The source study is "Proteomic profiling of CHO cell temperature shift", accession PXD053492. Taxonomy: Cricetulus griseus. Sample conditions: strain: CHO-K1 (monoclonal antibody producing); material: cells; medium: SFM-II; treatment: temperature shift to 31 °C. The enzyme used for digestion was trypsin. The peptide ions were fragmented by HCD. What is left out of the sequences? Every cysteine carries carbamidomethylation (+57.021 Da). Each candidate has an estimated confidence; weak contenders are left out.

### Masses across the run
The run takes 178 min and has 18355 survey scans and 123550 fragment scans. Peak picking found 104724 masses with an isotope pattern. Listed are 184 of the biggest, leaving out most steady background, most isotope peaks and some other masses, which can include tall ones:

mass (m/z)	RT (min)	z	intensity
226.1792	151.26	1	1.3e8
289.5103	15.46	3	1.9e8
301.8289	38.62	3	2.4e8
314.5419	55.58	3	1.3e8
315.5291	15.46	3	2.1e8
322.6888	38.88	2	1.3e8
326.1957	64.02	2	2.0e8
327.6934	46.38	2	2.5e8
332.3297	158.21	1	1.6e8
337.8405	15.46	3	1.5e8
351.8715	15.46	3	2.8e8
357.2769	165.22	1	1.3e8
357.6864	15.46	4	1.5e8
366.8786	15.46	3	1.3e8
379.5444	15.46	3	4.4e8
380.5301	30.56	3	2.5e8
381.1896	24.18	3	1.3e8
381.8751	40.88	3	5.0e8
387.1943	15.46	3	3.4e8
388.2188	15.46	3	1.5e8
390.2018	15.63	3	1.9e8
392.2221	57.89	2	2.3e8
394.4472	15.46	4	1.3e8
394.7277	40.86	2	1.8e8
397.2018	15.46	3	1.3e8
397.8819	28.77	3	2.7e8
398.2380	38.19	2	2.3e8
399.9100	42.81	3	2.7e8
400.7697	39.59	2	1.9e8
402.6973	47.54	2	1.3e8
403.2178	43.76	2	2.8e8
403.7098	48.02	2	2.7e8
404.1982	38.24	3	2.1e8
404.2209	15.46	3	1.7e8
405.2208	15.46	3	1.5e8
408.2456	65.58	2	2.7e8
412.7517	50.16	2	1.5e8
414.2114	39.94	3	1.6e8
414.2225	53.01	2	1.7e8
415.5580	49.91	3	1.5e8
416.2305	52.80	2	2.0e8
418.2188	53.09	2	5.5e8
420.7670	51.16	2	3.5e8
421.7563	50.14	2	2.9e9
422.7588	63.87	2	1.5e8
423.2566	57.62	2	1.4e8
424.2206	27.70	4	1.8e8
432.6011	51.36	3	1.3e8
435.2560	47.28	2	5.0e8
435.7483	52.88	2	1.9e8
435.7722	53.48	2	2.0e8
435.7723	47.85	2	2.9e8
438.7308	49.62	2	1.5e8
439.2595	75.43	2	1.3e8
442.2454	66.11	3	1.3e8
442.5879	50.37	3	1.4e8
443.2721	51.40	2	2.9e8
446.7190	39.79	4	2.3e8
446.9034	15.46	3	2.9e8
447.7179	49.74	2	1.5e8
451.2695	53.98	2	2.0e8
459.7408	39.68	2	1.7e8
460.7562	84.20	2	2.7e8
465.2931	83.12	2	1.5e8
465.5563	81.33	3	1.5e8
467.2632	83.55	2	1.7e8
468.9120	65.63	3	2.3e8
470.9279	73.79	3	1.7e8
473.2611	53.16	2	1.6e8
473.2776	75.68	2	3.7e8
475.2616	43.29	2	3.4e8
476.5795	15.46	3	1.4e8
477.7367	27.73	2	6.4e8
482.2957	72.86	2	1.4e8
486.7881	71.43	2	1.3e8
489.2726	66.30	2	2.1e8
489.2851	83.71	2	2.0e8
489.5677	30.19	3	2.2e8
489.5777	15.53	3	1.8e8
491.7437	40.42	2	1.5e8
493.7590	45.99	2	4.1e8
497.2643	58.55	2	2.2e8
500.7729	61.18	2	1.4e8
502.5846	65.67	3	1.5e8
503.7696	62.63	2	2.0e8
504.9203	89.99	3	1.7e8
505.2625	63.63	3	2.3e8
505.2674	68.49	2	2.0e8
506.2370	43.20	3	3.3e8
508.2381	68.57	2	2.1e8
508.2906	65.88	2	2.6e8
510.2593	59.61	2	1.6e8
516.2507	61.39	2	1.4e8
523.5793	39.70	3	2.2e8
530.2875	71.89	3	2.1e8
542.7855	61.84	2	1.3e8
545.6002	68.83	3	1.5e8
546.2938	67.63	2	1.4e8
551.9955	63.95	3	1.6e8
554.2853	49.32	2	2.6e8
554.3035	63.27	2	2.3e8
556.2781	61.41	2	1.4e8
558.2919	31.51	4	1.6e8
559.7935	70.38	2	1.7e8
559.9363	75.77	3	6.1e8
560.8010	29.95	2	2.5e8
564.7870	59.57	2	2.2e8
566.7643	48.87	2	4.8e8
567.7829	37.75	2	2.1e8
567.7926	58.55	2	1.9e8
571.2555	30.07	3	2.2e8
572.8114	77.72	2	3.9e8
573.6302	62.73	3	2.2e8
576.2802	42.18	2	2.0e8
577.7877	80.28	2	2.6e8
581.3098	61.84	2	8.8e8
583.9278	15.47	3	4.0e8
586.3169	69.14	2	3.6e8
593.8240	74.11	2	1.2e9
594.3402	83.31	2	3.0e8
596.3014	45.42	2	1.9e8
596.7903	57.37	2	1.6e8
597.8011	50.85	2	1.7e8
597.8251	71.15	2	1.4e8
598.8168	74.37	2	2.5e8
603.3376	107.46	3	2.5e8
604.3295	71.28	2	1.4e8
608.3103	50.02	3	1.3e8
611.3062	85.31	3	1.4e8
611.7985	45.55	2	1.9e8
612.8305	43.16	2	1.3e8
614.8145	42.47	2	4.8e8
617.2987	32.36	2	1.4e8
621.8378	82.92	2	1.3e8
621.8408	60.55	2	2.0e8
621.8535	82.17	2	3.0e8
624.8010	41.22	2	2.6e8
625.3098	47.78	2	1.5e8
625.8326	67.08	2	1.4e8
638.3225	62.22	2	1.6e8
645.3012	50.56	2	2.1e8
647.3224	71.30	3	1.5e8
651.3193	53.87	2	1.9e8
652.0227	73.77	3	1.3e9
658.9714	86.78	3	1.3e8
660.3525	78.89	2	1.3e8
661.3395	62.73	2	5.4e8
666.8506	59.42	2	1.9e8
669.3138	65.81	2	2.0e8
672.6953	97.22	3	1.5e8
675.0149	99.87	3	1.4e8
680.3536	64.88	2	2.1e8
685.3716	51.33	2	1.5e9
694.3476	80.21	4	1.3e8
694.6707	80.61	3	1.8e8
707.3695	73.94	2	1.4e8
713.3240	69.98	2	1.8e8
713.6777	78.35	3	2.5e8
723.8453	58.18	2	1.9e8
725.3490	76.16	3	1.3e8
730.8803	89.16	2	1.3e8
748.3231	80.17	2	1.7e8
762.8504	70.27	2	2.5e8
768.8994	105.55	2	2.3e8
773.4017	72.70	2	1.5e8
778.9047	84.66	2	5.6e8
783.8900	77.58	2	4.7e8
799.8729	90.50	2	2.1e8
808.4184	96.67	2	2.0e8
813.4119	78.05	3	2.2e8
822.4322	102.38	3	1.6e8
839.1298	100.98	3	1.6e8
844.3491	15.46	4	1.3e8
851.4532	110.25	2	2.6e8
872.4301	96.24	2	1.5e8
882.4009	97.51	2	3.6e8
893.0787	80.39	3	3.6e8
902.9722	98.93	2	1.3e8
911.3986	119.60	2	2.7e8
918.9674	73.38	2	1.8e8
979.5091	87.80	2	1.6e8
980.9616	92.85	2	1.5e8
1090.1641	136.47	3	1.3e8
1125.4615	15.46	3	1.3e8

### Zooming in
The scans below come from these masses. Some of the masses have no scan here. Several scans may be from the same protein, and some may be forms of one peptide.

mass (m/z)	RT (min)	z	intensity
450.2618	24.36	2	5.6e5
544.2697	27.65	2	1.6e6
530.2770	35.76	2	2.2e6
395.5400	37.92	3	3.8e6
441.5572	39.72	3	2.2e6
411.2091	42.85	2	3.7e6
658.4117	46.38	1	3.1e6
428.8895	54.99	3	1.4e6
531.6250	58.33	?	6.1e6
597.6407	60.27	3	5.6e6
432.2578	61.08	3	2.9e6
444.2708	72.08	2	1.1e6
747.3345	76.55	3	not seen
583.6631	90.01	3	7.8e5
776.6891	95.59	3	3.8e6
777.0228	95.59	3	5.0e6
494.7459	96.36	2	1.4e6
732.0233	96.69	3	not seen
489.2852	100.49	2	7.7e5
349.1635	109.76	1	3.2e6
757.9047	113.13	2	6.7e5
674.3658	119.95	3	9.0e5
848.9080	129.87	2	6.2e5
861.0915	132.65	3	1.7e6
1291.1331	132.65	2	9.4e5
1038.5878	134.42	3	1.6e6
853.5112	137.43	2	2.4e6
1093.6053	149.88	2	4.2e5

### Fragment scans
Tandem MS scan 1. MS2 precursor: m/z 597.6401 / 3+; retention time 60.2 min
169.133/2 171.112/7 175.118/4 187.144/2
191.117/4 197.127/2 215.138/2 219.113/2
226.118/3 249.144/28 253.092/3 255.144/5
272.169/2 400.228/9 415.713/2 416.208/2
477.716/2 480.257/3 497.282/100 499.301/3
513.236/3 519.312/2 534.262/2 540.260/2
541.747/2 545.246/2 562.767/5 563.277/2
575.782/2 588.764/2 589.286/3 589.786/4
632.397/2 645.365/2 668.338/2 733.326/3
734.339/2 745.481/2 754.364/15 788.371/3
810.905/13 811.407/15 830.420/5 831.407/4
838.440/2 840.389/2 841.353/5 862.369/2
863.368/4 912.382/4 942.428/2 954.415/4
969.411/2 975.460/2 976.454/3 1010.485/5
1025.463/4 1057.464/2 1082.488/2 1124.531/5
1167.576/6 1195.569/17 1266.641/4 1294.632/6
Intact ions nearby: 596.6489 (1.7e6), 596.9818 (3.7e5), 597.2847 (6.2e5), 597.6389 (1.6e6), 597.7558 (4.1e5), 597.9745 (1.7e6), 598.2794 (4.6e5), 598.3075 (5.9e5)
Matched peaks:
175.118	y1
272.169	y2
400.228	y4
497.282	y5
249.144	y5++
668.338	y13++
754.364	y15++
810.905	y16++
171.112	b2
838.440	b8
1010.485	b10
1124.531	b11
562.767	b11++
1195.569	b12
1294.632	b13
255.144	y2-NH3
480.257	y5-NH3
589.286	b12-H2O++
1167.576	a12
1266.641	a13
169.133	int. VP-CO
197.127	int. VP
226.118	int. PGA
589.786	b12-H2O++ M+1
811.407	y16++ M+1
Match: GLLGDRPEGDNAVPGAPR, probability 99%
Protein: Lysosomal dipeptide transporter MFSD1 (Mfsd1, G3I516)

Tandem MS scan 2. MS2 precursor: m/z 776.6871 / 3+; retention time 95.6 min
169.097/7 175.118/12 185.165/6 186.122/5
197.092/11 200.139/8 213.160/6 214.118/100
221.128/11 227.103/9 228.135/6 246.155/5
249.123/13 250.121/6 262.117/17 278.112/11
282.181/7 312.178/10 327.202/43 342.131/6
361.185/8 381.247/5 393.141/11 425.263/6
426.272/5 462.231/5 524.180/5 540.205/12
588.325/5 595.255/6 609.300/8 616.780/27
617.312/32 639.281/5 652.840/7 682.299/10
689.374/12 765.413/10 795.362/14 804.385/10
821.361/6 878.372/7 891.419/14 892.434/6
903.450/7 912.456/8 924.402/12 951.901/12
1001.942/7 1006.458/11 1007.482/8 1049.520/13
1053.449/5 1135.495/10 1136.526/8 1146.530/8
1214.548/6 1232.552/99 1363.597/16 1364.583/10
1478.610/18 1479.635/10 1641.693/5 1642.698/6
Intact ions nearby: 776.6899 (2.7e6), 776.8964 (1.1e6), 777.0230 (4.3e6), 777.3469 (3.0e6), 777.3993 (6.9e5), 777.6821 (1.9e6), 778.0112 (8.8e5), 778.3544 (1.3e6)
Matched peaks:
175.118	y1
312.178	y2
425.263	y3
588.325	y4
689.374	y5
891.419	y7
1006.458	y8
1135.495	y9
1232.552	y10
616.780	y10++
1363.597	y11
682.299	y11++
1478.610	y12
1641.693	y13
878.372	y14++
951.901	y15++
214.118	b2
327.202	b3
426.272	b4
1214.548	y10-H2O
197.092	b2-NH3
186.122	a2
185.165	int. IV-CO
200.139	int. NI-CO
213.160	int. IV
227.103	int. PE
228.135	int. NI
262.117	int. FN
278.112	int. NY
342.131	int. PED
361.185	int. VFN
393.141	int. NYD
524.180	int. NYDM
540.205	int. FNYD
1642.698	y13 M+1
Match: VNIVFNYDMPEDSDTYLHR, probability 99%
Protein: a variant or close relative of RNA helicase (Ddx39b, A0A9J7EX36)
Another precursor seems to contribute: AFVHWYVGEGMEEGEFSEAR, charge 3, m/z 777.34; its peaks: y2 246.155, y4 462.231, y5 609.300, y7 795.362, b6 804.385, b7 903.450, y8 924.402, y9 1053.449, b10 1146.530

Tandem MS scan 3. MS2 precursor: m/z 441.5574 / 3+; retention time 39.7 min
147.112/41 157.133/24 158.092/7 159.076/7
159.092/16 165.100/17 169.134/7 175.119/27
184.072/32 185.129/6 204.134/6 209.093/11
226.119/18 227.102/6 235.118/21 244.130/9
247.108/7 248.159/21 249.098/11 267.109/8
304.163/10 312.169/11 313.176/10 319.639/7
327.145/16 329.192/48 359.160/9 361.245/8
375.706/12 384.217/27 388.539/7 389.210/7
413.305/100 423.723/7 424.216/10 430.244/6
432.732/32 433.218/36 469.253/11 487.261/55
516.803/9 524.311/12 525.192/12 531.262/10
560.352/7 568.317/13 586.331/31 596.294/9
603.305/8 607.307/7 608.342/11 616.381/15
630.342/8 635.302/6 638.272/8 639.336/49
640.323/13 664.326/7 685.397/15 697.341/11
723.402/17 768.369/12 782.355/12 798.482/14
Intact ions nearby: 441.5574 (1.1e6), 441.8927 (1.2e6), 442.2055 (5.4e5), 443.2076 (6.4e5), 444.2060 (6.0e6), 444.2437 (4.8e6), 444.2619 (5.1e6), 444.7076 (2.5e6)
Matched peaks:
175.119	y1
329.192	y3
165.100	y3++
430.244	y4
487.261	y5
586.331	y6
685.397	y7
798.482	y8
525.192	b4
638.272	b5
319.639	b5++
158.092	y1-NH3
312.169	y3-NH3
469.253	y5-H2O
568.317	y6-H2O
596.294	y11-NH3++
Match: NCP(ox)HIVVGTPGR, probability 40% or NCPH(ox)IVVGTPGR, probability 30%
The peaks do not settle the modification site.
Protein: RNA helicase (Ddx39b, A0A9J7EX36), if the peptide is right

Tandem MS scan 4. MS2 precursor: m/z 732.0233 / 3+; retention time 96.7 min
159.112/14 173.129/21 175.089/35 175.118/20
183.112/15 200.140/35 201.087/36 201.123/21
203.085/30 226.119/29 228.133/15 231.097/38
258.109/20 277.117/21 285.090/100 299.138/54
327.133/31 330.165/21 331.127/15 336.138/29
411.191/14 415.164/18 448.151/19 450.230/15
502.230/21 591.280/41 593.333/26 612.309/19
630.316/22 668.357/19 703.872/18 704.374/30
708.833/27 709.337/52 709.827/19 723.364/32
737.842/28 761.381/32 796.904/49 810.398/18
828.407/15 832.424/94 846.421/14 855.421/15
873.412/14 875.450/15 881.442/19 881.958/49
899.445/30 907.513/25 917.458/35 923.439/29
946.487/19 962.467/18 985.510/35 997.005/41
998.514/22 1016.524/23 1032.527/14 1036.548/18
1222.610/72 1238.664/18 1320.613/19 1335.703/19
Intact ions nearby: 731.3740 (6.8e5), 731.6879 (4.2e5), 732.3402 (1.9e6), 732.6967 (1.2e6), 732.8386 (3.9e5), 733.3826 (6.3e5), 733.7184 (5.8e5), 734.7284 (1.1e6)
Matched peaks:
175.118	y1
962.467	y8
708.833	y12++
336.138	b3
709.337	y12++ M+1
Match: GMFLISAGPPEMYEVHTASR at M+1, probability 40%
Protein: Rho guanine nucleotide exchange factor 2 (Arhgef2, G3HGA3), if the peptide is right

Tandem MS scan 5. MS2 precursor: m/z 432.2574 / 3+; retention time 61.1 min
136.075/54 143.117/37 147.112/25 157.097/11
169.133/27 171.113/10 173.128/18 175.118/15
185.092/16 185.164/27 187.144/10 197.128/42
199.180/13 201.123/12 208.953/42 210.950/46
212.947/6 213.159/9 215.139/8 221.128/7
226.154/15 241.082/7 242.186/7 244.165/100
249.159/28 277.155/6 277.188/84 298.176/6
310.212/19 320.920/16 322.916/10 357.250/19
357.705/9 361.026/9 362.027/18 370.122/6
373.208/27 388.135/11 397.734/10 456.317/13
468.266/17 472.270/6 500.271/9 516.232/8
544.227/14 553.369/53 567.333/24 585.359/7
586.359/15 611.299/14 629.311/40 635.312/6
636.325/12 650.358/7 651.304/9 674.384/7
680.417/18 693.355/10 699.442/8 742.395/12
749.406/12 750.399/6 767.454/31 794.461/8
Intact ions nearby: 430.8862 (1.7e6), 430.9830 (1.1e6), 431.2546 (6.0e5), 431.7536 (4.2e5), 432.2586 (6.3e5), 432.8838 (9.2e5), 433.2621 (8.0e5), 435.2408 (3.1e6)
Matched peaks:
147.112	y1
244.165	y2
357.250	y3
456.317	y4
553.369	y5
277.188	y5++
242.186	b2
500.271	b4
629.311	b5
742.395	b6
226.154	y2-H2O
611.299	b5-H2O
310.212	int. LPV
370.122	int. EEE-H2O
388.135	int. EEE
516.232	int. KEEE
Match: LKEEELPVIPK, probability 99%
Protein: Coiled-coil domain-containing protein 86 (Ccdc86, G3IE01)

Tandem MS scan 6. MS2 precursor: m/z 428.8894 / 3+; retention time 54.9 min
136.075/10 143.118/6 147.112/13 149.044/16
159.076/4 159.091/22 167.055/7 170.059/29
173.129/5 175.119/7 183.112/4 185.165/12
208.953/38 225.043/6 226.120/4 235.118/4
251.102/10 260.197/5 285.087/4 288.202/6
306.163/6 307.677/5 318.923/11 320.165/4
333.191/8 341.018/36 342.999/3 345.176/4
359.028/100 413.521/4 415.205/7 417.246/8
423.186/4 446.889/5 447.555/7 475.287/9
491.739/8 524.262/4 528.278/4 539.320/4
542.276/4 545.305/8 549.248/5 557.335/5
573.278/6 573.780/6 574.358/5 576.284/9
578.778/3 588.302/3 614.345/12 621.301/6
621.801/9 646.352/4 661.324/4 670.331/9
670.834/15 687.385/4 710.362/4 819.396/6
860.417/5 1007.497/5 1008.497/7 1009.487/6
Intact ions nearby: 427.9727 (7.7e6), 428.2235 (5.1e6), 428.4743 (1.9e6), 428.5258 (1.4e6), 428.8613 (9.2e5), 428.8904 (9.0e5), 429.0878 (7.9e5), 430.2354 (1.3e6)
Matched peaks:
175.119	y1
288.202	y2
417.246	y3
545.305	y4
646.352	y5
1009.487	y8
528.278	y4-NH3
621.301	b5-H2O
Match: FKDTFTQELR, probability 90%
Protein: Ncbp2 antisense 2 (head to head) (Ncbp2as2, A0A061I745)

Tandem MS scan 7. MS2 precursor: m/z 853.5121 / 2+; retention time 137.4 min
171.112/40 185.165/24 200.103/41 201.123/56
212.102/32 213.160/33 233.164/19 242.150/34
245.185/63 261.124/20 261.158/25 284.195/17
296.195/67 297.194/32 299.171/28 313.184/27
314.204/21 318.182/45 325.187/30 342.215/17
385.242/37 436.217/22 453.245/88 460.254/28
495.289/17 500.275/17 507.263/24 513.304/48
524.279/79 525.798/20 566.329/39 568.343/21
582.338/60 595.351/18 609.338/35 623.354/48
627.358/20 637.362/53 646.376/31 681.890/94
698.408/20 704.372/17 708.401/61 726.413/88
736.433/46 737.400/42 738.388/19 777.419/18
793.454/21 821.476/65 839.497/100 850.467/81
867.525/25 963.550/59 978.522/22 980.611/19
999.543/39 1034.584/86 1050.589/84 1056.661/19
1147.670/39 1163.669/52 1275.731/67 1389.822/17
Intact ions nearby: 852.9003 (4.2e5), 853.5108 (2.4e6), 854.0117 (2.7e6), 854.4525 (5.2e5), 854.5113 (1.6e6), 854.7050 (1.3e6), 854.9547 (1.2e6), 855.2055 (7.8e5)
Matched peaks:
245.185	y2
867.525	y8
980.611	y9
201.123	b2
314.204	b3
385.242	b4
513.304	b5
726.413	b8
839.497	b9
1050.589	b11
1163.669	b12
296.195	b3-H2O
495.289	b5-H2O
609.338	b7-H2O
708.401	b8-H2O
821.476	b9-H2O
284.195	int. AVL
299.171	int. QAV
313.184	int. IAQ
325.187	int. LPN
453.245	int. PNIQ
524.279	int. PNIQA
Match: VTIAQGGVLPNIQAVLL, probability 99%
Protein: Histone H4 (I79_012827, G3HPV6)

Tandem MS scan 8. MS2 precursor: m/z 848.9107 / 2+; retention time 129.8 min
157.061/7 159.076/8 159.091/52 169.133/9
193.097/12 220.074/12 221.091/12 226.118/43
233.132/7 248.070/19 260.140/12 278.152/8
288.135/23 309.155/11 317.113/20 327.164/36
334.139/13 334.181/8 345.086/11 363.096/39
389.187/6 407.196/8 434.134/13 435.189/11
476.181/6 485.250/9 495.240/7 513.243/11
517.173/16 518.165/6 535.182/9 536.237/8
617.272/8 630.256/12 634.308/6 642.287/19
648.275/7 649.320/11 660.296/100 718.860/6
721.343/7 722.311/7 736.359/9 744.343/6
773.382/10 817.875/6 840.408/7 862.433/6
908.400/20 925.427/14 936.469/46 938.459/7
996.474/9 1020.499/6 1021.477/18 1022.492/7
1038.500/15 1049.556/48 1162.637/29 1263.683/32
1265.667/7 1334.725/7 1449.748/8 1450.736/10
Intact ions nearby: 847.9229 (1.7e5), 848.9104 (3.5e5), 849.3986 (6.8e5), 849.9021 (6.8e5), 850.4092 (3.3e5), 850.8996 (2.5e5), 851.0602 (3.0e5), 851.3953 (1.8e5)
Matched peaks:
278.152	y2
407.196	y3
536.237	y4
649.320	y5
936.469	y8
1049.556	y9
1162.637	y10
1263.683	y11
1334.725	y12
1449.748	y13
248.070	b2
363.096	b3
434.134	b4
535.182	b5
389.187	y3-H2O
345.086	b3-H2O
517.173	b5-H2O
630.256	b6-H2O
220.074	a2
840.408	precursor-NH3++
Match: CSDATLLSSLLEEMK, probability 99%
Protein: AP-3 complex subunit delta-1 (Ap3d1, G3HFA8)

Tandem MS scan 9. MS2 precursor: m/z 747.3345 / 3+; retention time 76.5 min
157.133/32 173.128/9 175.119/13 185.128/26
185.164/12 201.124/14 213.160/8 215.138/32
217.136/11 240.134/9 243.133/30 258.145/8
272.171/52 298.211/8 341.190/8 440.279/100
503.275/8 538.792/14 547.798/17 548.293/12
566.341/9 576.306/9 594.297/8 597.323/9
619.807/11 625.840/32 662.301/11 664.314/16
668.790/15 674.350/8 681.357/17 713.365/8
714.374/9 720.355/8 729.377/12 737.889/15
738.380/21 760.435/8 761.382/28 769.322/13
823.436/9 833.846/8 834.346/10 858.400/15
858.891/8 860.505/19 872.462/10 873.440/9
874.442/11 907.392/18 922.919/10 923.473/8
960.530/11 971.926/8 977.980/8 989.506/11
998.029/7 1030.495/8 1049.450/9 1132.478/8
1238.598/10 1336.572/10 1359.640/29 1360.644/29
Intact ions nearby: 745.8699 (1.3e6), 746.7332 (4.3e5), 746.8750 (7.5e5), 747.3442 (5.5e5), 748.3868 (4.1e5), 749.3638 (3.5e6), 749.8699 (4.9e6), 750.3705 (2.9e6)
Matched peaks:
175.119	y1
272.171	y2
664.314	y5
1336.572	y11
668.790	y11++
769.322	y13++
833.846	y14++
907.392	y15++
185.128	b2
298.211	b3
1360.644	b12
341.190	y3-H3PO4
566.341	y5-H3PO4
1238.598	y11-H3PO4
619.807	y11-H3PO4++
858.400	y15-H3PO4++
922.919	y16-H3PO4++
157.133	a2
834.346	y14++ M+1
Match: ALLEFESNPEETSEPKS(ph)PR, probability 99%
Protein: Coiled-coil domain-containing protein 86 (Ccdc86, G3IE01)

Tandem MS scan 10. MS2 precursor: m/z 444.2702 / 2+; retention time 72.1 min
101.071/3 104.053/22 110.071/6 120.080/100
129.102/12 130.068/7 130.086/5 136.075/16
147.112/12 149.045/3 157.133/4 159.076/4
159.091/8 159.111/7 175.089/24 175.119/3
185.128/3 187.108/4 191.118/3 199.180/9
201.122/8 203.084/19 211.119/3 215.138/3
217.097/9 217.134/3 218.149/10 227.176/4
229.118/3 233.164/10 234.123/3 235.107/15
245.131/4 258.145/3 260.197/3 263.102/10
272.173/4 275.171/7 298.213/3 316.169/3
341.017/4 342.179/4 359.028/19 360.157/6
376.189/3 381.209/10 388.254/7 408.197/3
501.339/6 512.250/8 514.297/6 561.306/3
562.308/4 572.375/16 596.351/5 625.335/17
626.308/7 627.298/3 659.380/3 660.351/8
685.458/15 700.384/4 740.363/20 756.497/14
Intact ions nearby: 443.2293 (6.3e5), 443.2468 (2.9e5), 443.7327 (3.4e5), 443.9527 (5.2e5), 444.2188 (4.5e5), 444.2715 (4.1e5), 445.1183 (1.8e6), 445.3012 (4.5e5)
Matched peaks:
147.112	y1
275.171	y2
388.254	y3
501.339	y4
572.375	y5
685.458	y6
756.497	y7
203.084	b2
316.169	b3
129.102	y1-H2O
130.086	y1-NH3
258.145	y2-NH3
175.089	a2
298.213	int. IAL
101.071	imm(Q)
104.053	imm(M)
Match: MAIALLQK, probability 99%
Protein: Liver carboxylesterase 1-like protein (H671_3g9583, A0A061IFE2)

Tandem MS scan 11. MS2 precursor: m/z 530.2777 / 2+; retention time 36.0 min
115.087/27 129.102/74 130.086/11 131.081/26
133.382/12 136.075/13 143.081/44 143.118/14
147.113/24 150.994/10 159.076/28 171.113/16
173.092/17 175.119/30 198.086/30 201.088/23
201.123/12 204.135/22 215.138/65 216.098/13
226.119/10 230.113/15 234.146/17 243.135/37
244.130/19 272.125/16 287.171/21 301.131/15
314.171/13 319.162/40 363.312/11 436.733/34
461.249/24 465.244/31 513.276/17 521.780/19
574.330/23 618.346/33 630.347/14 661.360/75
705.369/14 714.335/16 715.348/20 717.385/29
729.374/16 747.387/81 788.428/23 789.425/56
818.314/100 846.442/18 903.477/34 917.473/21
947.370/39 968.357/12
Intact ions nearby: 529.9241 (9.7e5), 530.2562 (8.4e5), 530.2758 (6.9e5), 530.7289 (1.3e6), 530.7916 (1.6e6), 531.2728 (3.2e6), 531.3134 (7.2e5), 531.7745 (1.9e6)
Matched peaks:
175.119	y1
630.347	y5
717.385	y6
788.428	y7
917.473	y8
143.081	b2
272.125	b3
115.087	a2
244.130	a3
Match: AAEASNLEVR, probability 90%
Protein: Rho guanine nucleotide exchange factor 2 (Arhgef2, G3HGA3)
Another precursor seems to contribute: ASGVEGTDVVK, charge 2, m/z 531.27; its peaks: y1 147.113, b2 159.076, b3 216.098, y6 618.346, y7 747.387, y9 903.477

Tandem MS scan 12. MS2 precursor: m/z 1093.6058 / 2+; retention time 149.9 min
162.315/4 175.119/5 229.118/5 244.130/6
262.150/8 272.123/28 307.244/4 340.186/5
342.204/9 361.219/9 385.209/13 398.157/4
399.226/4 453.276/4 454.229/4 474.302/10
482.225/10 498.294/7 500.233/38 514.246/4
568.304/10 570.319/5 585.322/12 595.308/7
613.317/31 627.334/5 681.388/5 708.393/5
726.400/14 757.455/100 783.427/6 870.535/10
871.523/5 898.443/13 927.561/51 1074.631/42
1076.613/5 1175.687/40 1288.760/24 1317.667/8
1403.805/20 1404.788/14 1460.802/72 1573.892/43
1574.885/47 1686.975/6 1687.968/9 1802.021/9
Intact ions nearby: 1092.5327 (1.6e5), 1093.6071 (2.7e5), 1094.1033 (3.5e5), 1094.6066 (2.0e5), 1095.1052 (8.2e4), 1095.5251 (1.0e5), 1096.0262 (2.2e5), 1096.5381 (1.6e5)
Matched peaks:
175.119	y1
262.150	y2
361.219	y3
474.302	y4
757.455	y7
870.535	y8
927.561	y9
1074.631	y10
1175.687	y11
1288.760	y12
1403.805	y13
1460.802	y14
1573.892	y15
1686.975	y16
1802.021	y17
272.123	b3
385.209	b4
500.233	b5
613.317	b6
726.400	b7
783.427	b8
898.443	b9
482.225	b5-H2O
595.308	b6-H2O
708.393	b7-H2O
244.130	a3
585.322	a6
229.118	int. LD
342.204	int. LDI
399.226	int. DILG
1574.885	y15 M+1
1687.968	y16 M+1
Match: DGVLDILGDLTFGIPSVIVSR, probability 99%
Protein: a variant or close relative of Liver carboxylesterase 1-like protein (H671_3g9583, A0A061IFE2)

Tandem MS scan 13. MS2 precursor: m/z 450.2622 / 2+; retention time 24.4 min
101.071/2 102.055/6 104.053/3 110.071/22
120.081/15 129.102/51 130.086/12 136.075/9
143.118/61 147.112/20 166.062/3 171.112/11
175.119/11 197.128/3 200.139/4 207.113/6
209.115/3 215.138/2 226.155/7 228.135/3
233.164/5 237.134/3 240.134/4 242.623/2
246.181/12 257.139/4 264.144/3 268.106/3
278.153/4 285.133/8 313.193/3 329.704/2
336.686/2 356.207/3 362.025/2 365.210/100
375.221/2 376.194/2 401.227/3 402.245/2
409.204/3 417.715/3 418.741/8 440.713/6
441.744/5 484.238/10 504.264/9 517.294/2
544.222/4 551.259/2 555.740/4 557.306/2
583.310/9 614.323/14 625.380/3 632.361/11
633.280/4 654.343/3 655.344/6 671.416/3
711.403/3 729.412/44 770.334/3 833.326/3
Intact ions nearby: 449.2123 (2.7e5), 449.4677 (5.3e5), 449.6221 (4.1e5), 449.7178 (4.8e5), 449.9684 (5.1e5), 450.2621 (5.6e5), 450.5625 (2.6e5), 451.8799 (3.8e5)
Matched peaks:
147.112	y1
246.181	y2
375.221	y3
504.264	y4
632.361	y5
729.412	y6
365.210	y6++
171.112	b2
654.343	b6
129.102	y1-H2O
130.086	y1-NH3
711.403	y6-H2O
356.207	y6-H2O++
143.118	a2
441.744	precursor-NH3++
197.128	int. VP
226.155	int. PK
484.238	int. PKEE
583.310	int. PKEEV
102.055	imm(E)
Match: AVPKEEVK, probability 99%
Protein: G protein-coupled receptor associated sorting protein 1 (Gprasp1, A0A061HZ73)

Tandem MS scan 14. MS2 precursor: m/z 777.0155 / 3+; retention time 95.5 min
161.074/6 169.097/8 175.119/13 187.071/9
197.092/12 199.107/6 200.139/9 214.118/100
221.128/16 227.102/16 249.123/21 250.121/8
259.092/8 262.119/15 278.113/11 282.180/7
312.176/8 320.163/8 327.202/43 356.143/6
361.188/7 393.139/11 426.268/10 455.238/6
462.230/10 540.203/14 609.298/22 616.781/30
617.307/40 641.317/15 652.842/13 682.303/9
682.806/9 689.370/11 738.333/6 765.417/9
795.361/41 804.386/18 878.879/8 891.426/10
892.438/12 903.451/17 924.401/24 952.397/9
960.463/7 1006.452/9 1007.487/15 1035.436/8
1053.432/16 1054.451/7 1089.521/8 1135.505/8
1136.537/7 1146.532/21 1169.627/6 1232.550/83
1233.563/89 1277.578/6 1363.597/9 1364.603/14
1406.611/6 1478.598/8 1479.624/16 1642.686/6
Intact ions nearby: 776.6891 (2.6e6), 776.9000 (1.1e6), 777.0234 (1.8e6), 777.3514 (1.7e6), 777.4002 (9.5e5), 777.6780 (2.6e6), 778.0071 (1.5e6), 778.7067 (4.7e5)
Relative to scan 2, the neutral mass is about 0.99 Da heavier. Recurring here: that scan's y7, y8, y9, y10, y10++, y11, y11++ and y12. Shifted by that mass, divided by the ion's charge: that scan's y15++ to 952.397.
Matched peaks:
175.119	y1
312.176	y2
689.370	y5
804.386	y6
891.426	y7
1006.452	y8
1135.505	y9
1232.550	y10
616.781	y10++
1363.597	y11
682.303	y11++
1478.598	y12
952.397	y15++
214.118	b2
327.202	b3
426.268	b4
197.092	b2-NH3
682.806	y11++ M+1
1233.563	y10 M+1
1364.603	y11 M+1
Match: VNIVFN(deam)YDMPEDSDTYLHR, probability 90%
Protein: a variant or close relative of RNA helicase (Ddx39b, A0A9J7EX36)

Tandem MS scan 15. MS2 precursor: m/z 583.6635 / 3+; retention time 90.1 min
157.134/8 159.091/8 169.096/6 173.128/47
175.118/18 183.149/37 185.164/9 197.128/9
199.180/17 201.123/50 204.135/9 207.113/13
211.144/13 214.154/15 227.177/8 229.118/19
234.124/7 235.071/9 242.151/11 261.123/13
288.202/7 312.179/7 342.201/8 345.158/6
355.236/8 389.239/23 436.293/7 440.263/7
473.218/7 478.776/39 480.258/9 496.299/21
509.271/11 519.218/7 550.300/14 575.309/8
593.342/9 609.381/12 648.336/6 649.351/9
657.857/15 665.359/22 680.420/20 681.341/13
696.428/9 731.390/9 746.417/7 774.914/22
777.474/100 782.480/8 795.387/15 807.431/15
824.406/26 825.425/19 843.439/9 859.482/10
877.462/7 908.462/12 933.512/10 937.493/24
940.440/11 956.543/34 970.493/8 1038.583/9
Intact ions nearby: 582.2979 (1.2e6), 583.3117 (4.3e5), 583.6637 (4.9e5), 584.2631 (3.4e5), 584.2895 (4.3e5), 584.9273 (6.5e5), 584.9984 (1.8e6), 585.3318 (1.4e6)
Matched peaks:
175.118	y1
312.179	y2
496.299	y4
609.381	y5
680.420	y6
777.474	y7
389.239	y7++
1038.583	y9
648.336	y11++
242.151	b2
355.236	b3
575.309	y10-NH3++
436.293	b4-H2O
807.431	b7-H2O
214.154	a2
342.201	int. LVE
519.218	int. EQNF
Match: QLLVEQNFPAIAIHR, probability 99%
Protein: RNA helicase (Ddx39b, A0A9J7EX36)

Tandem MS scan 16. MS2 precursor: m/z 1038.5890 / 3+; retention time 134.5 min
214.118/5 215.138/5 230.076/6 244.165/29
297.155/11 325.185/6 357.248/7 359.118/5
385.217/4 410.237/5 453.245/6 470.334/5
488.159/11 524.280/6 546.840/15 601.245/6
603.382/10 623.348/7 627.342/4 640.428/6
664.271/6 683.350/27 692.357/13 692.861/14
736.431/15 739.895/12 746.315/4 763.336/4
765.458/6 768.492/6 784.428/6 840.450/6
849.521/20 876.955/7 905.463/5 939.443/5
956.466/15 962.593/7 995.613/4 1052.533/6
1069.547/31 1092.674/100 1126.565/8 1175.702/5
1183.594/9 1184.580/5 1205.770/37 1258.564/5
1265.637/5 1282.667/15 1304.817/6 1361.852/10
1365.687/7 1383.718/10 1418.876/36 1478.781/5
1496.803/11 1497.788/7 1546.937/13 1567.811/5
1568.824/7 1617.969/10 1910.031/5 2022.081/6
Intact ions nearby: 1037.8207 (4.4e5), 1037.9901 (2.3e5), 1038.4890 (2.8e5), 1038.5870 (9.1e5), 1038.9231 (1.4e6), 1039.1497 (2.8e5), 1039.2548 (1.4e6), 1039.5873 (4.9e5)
Matched peaks:
244.165	y2
357.248	y3
470.334	y4
640.428	y6
768.492	y7
995.613	y9
1092.674	y10
546.840	y10++
1205.770	y11
603.382	y11++
1304.817	y12
1361.852	y13
1418.876	y14
1546.937	y15
1617.969	y16
230.076	b2
359.118	b3
488.159	b4
601.245	b5
956.466	b8
1069.547	b9
1126.565	b10
1183.594	b11
1282.667	b12
1383.718	b13
692.357	b13++
1496.803	b14
1567.811	b15
784.428	b15++
876.955	b17++
905.463	b18++
2022.081	b20
765.458	y15-NH3++
939.443	b8-NH3
1052.533	b9-NH3
1265.637	b12-NH3
1365.687	b13-H2O
683.350	b13-H2O++
1478.781	b14-H2O
739.895	b14-H2O++
214.118	int. GGV
215.138	int. TI
325.185	int. LPN
453.245	int. PNIQ
524.280	int. PNIQA
623.348	int. PNIQAV
692.861	b13++ M+1
1568.824	b15 M+1
Match: NDEELNKLLGGVTIAQGGVLPNIQAVLLPK, probability 99%
Protein: a variant or close relative of Histone H4 (I79_012827, G3HPV6)

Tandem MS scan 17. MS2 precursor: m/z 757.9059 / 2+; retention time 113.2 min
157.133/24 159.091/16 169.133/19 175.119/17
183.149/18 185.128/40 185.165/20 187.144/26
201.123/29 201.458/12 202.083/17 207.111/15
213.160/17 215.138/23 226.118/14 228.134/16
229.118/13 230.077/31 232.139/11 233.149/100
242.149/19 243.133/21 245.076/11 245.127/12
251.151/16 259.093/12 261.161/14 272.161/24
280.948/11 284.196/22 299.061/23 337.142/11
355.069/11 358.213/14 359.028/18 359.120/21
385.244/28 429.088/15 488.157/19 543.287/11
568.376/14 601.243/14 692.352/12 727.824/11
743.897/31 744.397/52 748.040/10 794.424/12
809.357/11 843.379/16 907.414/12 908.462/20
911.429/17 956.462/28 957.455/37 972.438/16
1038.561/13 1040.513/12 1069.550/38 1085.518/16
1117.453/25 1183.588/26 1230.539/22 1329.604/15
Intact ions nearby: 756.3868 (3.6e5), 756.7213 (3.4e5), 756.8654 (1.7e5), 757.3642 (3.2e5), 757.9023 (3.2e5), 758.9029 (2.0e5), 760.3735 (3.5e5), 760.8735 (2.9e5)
Relative to scan 16, the neutral mass is about 1598.95 Da lighter. The peaks in common include scan 16's b2, b3, b4, b5, b8, b9, b11 and b13++.
Matched peaks:
233.149	y2
230.077	b2
359.120	b3
488.157	b4
601.243	b5
843.379	b7
956.462	b8
1069.550	b9
1183.588	b11
692.352	b13++
215.138	y2-H2O
202.083	a2
228.134	int. LGG
284.196	int. LLG
Match: NDEELNKLLGGVTI, probability 99%
Protein: a variant or close relative of Histone H4 (I79_012827, G3HPV6)

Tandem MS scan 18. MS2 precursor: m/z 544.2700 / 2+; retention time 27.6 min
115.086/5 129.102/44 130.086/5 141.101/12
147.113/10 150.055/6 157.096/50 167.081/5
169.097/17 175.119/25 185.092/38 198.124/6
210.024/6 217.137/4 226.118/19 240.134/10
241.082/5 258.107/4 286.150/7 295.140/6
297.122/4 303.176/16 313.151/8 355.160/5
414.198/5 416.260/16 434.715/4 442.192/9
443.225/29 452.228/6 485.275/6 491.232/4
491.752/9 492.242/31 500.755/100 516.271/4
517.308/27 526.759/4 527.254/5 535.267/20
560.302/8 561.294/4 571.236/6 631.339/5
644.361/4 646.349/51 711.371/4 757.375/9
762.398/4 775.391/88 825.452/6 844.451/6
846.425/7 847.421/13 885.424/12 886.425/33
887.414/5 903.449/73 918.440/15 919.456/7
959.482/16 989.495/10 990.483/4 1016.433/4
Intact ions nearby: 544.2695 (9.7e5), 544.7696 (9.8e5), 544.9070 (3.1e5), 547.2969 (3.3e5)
Matched peaks:
175.119	y1
303.176	y2
416.260	y3
517.308	y4
646.349	y5
775.391	y6
903.449	y7
452.228	y7++
500.755	y8++
185.092	b2
313.151	b3
442.192	b4
571.236	b5
286.150	y2-NH3
757.375	y6-H2O
886.425	y7-NH3
443.225	y7-H2O++
491.752	y8-H2O++
492.242	y8-NH3++
167.081	b2-H2O
295.140	b3-H2O
157.096	a2
414.198	a4
535.267	precursor-H2O++
198.124	int. PQ-CO
226.118	int. PQ
258.107	int. QE
355.160	int. PQE
Match: SPQEETLQR, probability 99%
Protein: Rho guanine nucleotide exchange factor 2 (Arhgef2, G3HGA3)

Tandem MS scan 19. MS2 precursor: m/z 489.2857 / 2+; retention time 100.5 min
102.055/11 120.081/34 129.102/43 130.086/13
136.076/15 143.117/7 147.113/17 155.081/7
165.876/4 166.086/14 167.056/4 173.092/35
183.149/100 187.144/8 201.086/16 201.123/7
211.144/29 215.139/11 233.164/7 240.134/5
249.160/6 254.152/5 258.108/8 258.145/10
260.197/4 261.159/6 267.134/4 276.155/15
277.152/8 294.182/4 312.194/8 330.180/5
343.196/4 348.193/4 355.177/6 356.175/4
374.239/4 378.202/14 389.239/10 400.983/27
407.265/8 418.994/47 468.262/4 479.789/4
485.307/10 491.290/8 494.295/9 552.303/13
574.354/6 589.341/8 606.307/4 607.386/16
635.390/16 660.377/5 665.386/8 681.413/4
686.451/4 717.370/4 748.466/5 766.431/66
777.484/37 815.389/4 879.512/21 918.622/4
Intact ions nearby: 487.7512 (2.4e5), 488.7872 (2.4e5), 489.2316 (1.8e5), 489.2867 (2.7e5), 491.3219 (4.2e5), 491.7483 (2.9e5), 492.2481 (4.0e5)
Matched peaks:
147.113	y1
260.197	y2
407.265	y3
494.295	y4
607.386	y5
777.484	y7
201.086	b2
258.108	b3
129.102	y1-H2O
130.086	y1-NH3
173.092	a2
330.180	int. LSF-H2O
348.193	int. LSF
102.055	imm(E)
120.081	imm(F)
Match: AEGILSFLK, probability 99%
Protein: Glutamate-rich protein 1 isoform X1 (Erich1, A0A9J7F0B9)

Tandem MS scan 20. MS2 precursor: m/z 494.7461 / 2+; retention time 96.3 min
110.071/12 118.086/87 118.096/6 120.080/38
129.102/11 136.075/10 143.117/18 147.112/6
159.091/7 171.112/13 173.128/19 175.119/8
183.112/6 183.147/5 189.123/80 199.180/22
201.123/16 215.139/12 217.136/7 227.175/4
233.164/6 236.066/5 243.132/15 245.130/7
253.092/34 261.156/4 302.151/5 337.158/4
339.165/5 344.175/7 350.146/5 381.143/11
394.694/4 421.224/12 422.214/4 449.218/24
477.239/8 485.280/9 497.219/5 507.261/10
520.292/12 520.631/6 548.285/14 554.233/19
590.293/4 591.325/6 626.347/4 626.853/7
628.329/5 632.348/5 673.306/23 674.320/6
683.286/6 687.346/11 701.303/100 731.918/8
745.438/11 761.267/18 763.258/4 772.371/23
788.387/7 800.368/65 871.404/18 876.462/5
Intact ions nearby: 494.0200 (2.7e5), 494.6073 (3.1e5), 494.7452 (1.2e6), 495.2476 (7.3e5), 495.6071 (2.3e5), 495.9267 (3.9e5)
Matched peaks:
118.086	y1
189.123	y2
253.092	b2
350.146	b3
554.233	b5
701.303	b6
800.368	b7
871.404	b8
171.112	y2-H2O
683.286	b6-H2O
673.306	a6
772.371	a7
302.151	int. PFG
449.218	int. PFGF
548.285	int. PFGFV
110.071	imm(H)
120.080	imm(F)
Match: DHPFGFVAV, probability 99%
Protein: SUMO-conjugating enzyme UBC9 (Ube2i, A0A8C2MT08)

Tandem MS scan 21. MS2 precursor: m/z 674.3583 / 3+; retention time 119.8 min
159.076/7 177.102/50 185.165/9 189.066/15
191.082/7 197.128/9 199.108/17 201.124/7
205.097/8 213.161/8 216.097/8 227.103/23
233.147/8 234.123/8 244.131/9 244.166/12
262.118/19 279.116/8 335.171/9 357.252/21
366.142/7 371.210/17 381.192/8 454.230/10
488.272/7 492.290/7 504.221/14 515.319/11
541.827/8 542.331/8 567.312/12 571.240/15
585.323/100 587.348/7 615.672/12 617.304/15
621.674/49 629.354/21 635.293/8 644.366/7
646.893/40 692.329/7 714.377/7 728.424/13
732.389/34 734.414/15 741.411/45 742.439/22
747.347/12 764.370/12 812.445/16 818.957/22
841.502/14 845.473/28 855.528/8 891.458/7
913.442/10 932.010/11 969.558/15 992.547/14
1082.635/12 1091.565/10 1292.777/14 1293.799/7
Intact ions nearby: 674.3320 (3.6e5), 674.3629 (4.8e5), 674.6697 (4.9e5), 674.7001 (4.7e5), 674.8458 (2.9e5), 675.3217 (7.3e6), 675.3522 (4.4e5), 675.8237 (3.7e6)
Matched peaks:
492.290	y4
629.354	y5
728.424	y6
841.502	y7
969.558	y8
1082.635	y9
541.827	y9++
1292.777	y11
646.893	y11++
818.957	y14++
932.010	y16++
621.674	y16+++
159.076	b2
542.331	y9++ M+1
Match: ASPESQEPLIQLVHAFVR, probability 90%
Protein: Nucleoporin NUP188 (LOC100753702, A0A8C2MUP0)

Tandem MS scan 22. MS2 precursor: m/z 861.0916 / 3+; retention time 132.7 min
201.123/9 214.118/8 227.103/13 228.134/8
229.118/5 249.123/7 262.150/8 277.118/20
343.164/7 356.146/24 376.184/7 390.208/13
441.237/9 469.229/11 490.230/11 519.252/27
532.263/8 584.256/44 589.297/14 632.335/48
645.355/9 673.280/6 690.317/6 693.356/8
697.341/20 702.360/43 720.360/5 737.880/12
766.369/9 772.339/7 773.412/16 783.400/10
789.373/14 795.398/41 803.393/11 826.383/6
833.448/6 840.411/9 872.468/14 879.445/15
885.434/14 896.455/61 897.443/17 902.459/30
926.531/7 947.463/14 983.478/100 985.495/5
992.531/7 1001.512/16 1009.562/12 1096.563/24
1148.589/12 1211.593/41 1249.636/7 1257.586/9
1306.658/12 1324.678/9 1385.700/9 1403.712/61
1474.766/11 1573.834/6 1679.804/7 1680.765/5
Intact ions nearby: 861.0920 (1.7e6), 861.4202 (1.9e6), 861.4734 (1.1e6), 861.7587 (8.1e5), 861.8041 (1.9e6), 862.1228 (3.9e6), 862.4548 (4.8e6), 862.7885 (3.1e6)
Matched peaks:
262.150	y2
390.208	y3
519.252	y4
632.335	y5
795.398	y6
896.455	y7
983.478	y8
1096.563	y9
1211.593	y10
1324.678	y11
1679.804	y14
840.411	y14++
277.118	b2
376.184	b3
490.230	b4
589.297	b5
789.373	b7
902.459	b8
1257.586	b11
1306.658	y11-H2O
772.339	b7-NH3
885.434	b8-NH3
249.123	a2
201.123	int. IS
214.118	int. VN
227.103	int. PE
229.118	int. EV
343.164	int. EVN
356.146	int. PEE
469.229	int. ELPE
584.256	int. PEEID
697.341	int. PEEIDI
Match: FEVNVAELPEEIDISTYIEQSR, probability 99%
Protein: a variant or close relative of RNA helicase (Ddx39b, A0A9J7EX36)
Another precursor seems to contribute: INNVIDNLIVAPGTFEVQIEEVR, charge 3, m/z 861.46; its peaks: b2 228.134, y5 645.355, y6 773.412, b7 783.400, b9 1009.562, y9 1148.589, y10 1249.636, y12 1403.712

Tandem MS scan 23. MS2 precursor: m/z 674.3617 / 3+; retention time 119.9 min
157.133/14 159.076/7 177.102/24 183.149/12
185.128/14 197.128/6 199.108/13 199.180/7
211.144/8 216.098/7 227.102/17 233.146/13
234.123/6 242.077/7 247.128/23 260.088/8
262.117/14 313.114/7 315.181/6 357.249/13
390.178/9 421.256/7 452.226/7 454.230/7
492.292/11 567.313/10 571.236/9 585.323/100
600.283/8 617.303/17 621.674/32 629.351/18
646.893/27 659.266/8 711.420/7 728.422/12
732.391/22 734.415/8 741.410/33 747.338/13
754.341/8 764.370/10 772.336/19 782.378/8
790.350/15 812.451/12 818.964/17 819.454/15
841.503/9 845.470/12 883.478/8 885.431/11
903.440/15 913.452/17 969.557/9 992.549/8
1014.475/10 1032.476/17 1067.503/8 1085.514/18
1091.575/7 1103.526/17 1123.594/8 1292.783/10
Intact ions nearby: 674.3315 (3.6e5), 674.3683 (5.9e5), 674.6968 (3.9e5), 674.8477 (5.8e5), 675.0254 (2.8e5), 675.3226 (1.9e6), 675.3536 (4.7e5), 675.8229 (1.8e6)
The same precursor as scan 21 and at about the same time. The peaks in common include that scan's y5, y6, y7, y8, y11, y11++, y14++ and y16+++.
Matched peaks:
421.256	y3
492.292	y4
629.351	y5
315.181	y5++
728.422	y6
841.503	y7
969.557	y8
1292.783	y11
646.893	y11++
711.420	y12++
818.964	y14++
883.478	y15++
621.674	y16+++
159.076	b2
Match: ASPESQEPLIQLVHAFVR, probability 99%
Protein: Nucleoporin NUP188 (LOC100753702, A0A8C2MUP0)

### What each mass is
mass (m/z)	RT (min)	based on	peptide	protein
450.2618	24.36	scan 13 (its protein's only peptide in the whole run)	AVPKEEVK	Gprasp1 (rests on one peptide)
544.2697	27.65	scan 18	SPQEETLQR	Arhgef2
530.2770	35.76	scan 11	AAEASNLEVR	Arhgef2
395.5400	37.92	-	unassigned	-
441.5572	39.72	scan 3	NCP(ox)HIVVGTPGR (only a guess)	Ddx39b, if the peptide is right
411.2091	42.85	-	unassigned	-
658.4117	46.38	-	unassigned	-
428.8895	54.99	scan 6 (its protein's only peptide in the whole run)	FKDTFTQELR	Ncbp2as2 (rests on one peptide)
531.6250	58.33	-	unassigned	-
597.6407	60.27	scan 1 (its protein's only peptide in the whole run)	GLLGDRPEGDNAVPGAPR	Mfsd1 (rests on one peptide)
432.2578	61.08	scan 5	LKEEELPVIPK	Ccdc86
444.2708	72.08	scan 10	MAIALLQK	Liver carboxylesterase 1-like protein (A0A061IFE2)
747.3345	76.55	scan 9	ALLEFESNPEETSEPKS(ph)PR	Ccdc86
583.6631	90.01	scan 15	QLLVEQNFPAIAIHR	Ddx39b
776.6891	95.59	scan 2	VNIVFNYDMPEDSDTYLHR	a variant or close relative of Ddx39b
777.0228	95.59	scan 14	VNIVFN(deam)YDMPEDSDTYLHR	a variant or close relative of Ddx39b
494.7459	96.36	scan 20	DHPFGFVAV	Ube2i
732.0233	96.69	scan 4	GMFLISAGPPEMYEVHTASR at M+1 (only a guess)	Arhgef2, if the peptide is right
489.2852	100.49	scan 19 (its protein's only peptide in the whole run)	AEGILSFLK	Erich1 (rests on one peptide)
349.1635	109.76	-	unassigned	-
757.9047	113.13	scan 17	NDEELNKLLGGVTI	a variant or close relative of Histone H4 (G3HPV6)
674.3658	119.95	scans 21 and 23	ASPESQEPLIQLVHAFVR	Nucleoporin NUP188 (A0A8C2MUP0)
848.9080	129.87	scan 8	CSDATLLSSLLEEMK	Ap3d1
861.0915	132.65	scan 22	FEVNVAELPEEIDISTYIEQSR	a variant or close relative of Ddx39b
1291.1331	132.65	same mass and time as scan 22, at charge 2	FEVNVAELPEEIDISTYIEQSR	a variant or close relative of Ddx39b
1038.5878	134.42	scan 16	NDEELNKLLGGVTIAQGGVLPNIQAVLLPK	a variant or close relative of Histone H4 (G3HPV6)
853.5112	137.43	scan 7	VTIAQGGVLPNIQAVLL	Histone H4 (G3HPV6)
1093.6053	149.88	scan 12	DGVLDILGDLTFGIPSVIVSR	a variant or close relative of Liver carboxylesterase 1-like protein (A0A061IFE2)

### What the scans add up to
- Scans 2, 14, 15 and 22: 3 peptides of RNA helicase (Ddx39b, A0A9J7EX36) or of its close relatives. Scan 3 may belong here too.
- Scans 5 and 9: 2 peptides of Coiled-coil domain-containing protein 86 (Ccdc86, G3IE01). These scans cover residues 33-51 and 202-212 of its 335 residues.
- Scans 7, 16 and 17: 3 peptides of Histone H4 (I79_012827, G3HPV6) or of its close relatives.
- Scans 10 and 12: 2 peptides of Liver carboxylesterase 1-like protein (H671_3g9583, A0A061IFE2) or of its close relatives.
- Scans 11 and 18: 2 peptides of Rho guanine nucleotide exchange factor 2 (Arhgef2, G3HGA3). These scans cover residues 778-786 and 874-883 of its 1031 residues. Scan 4 may belong here too.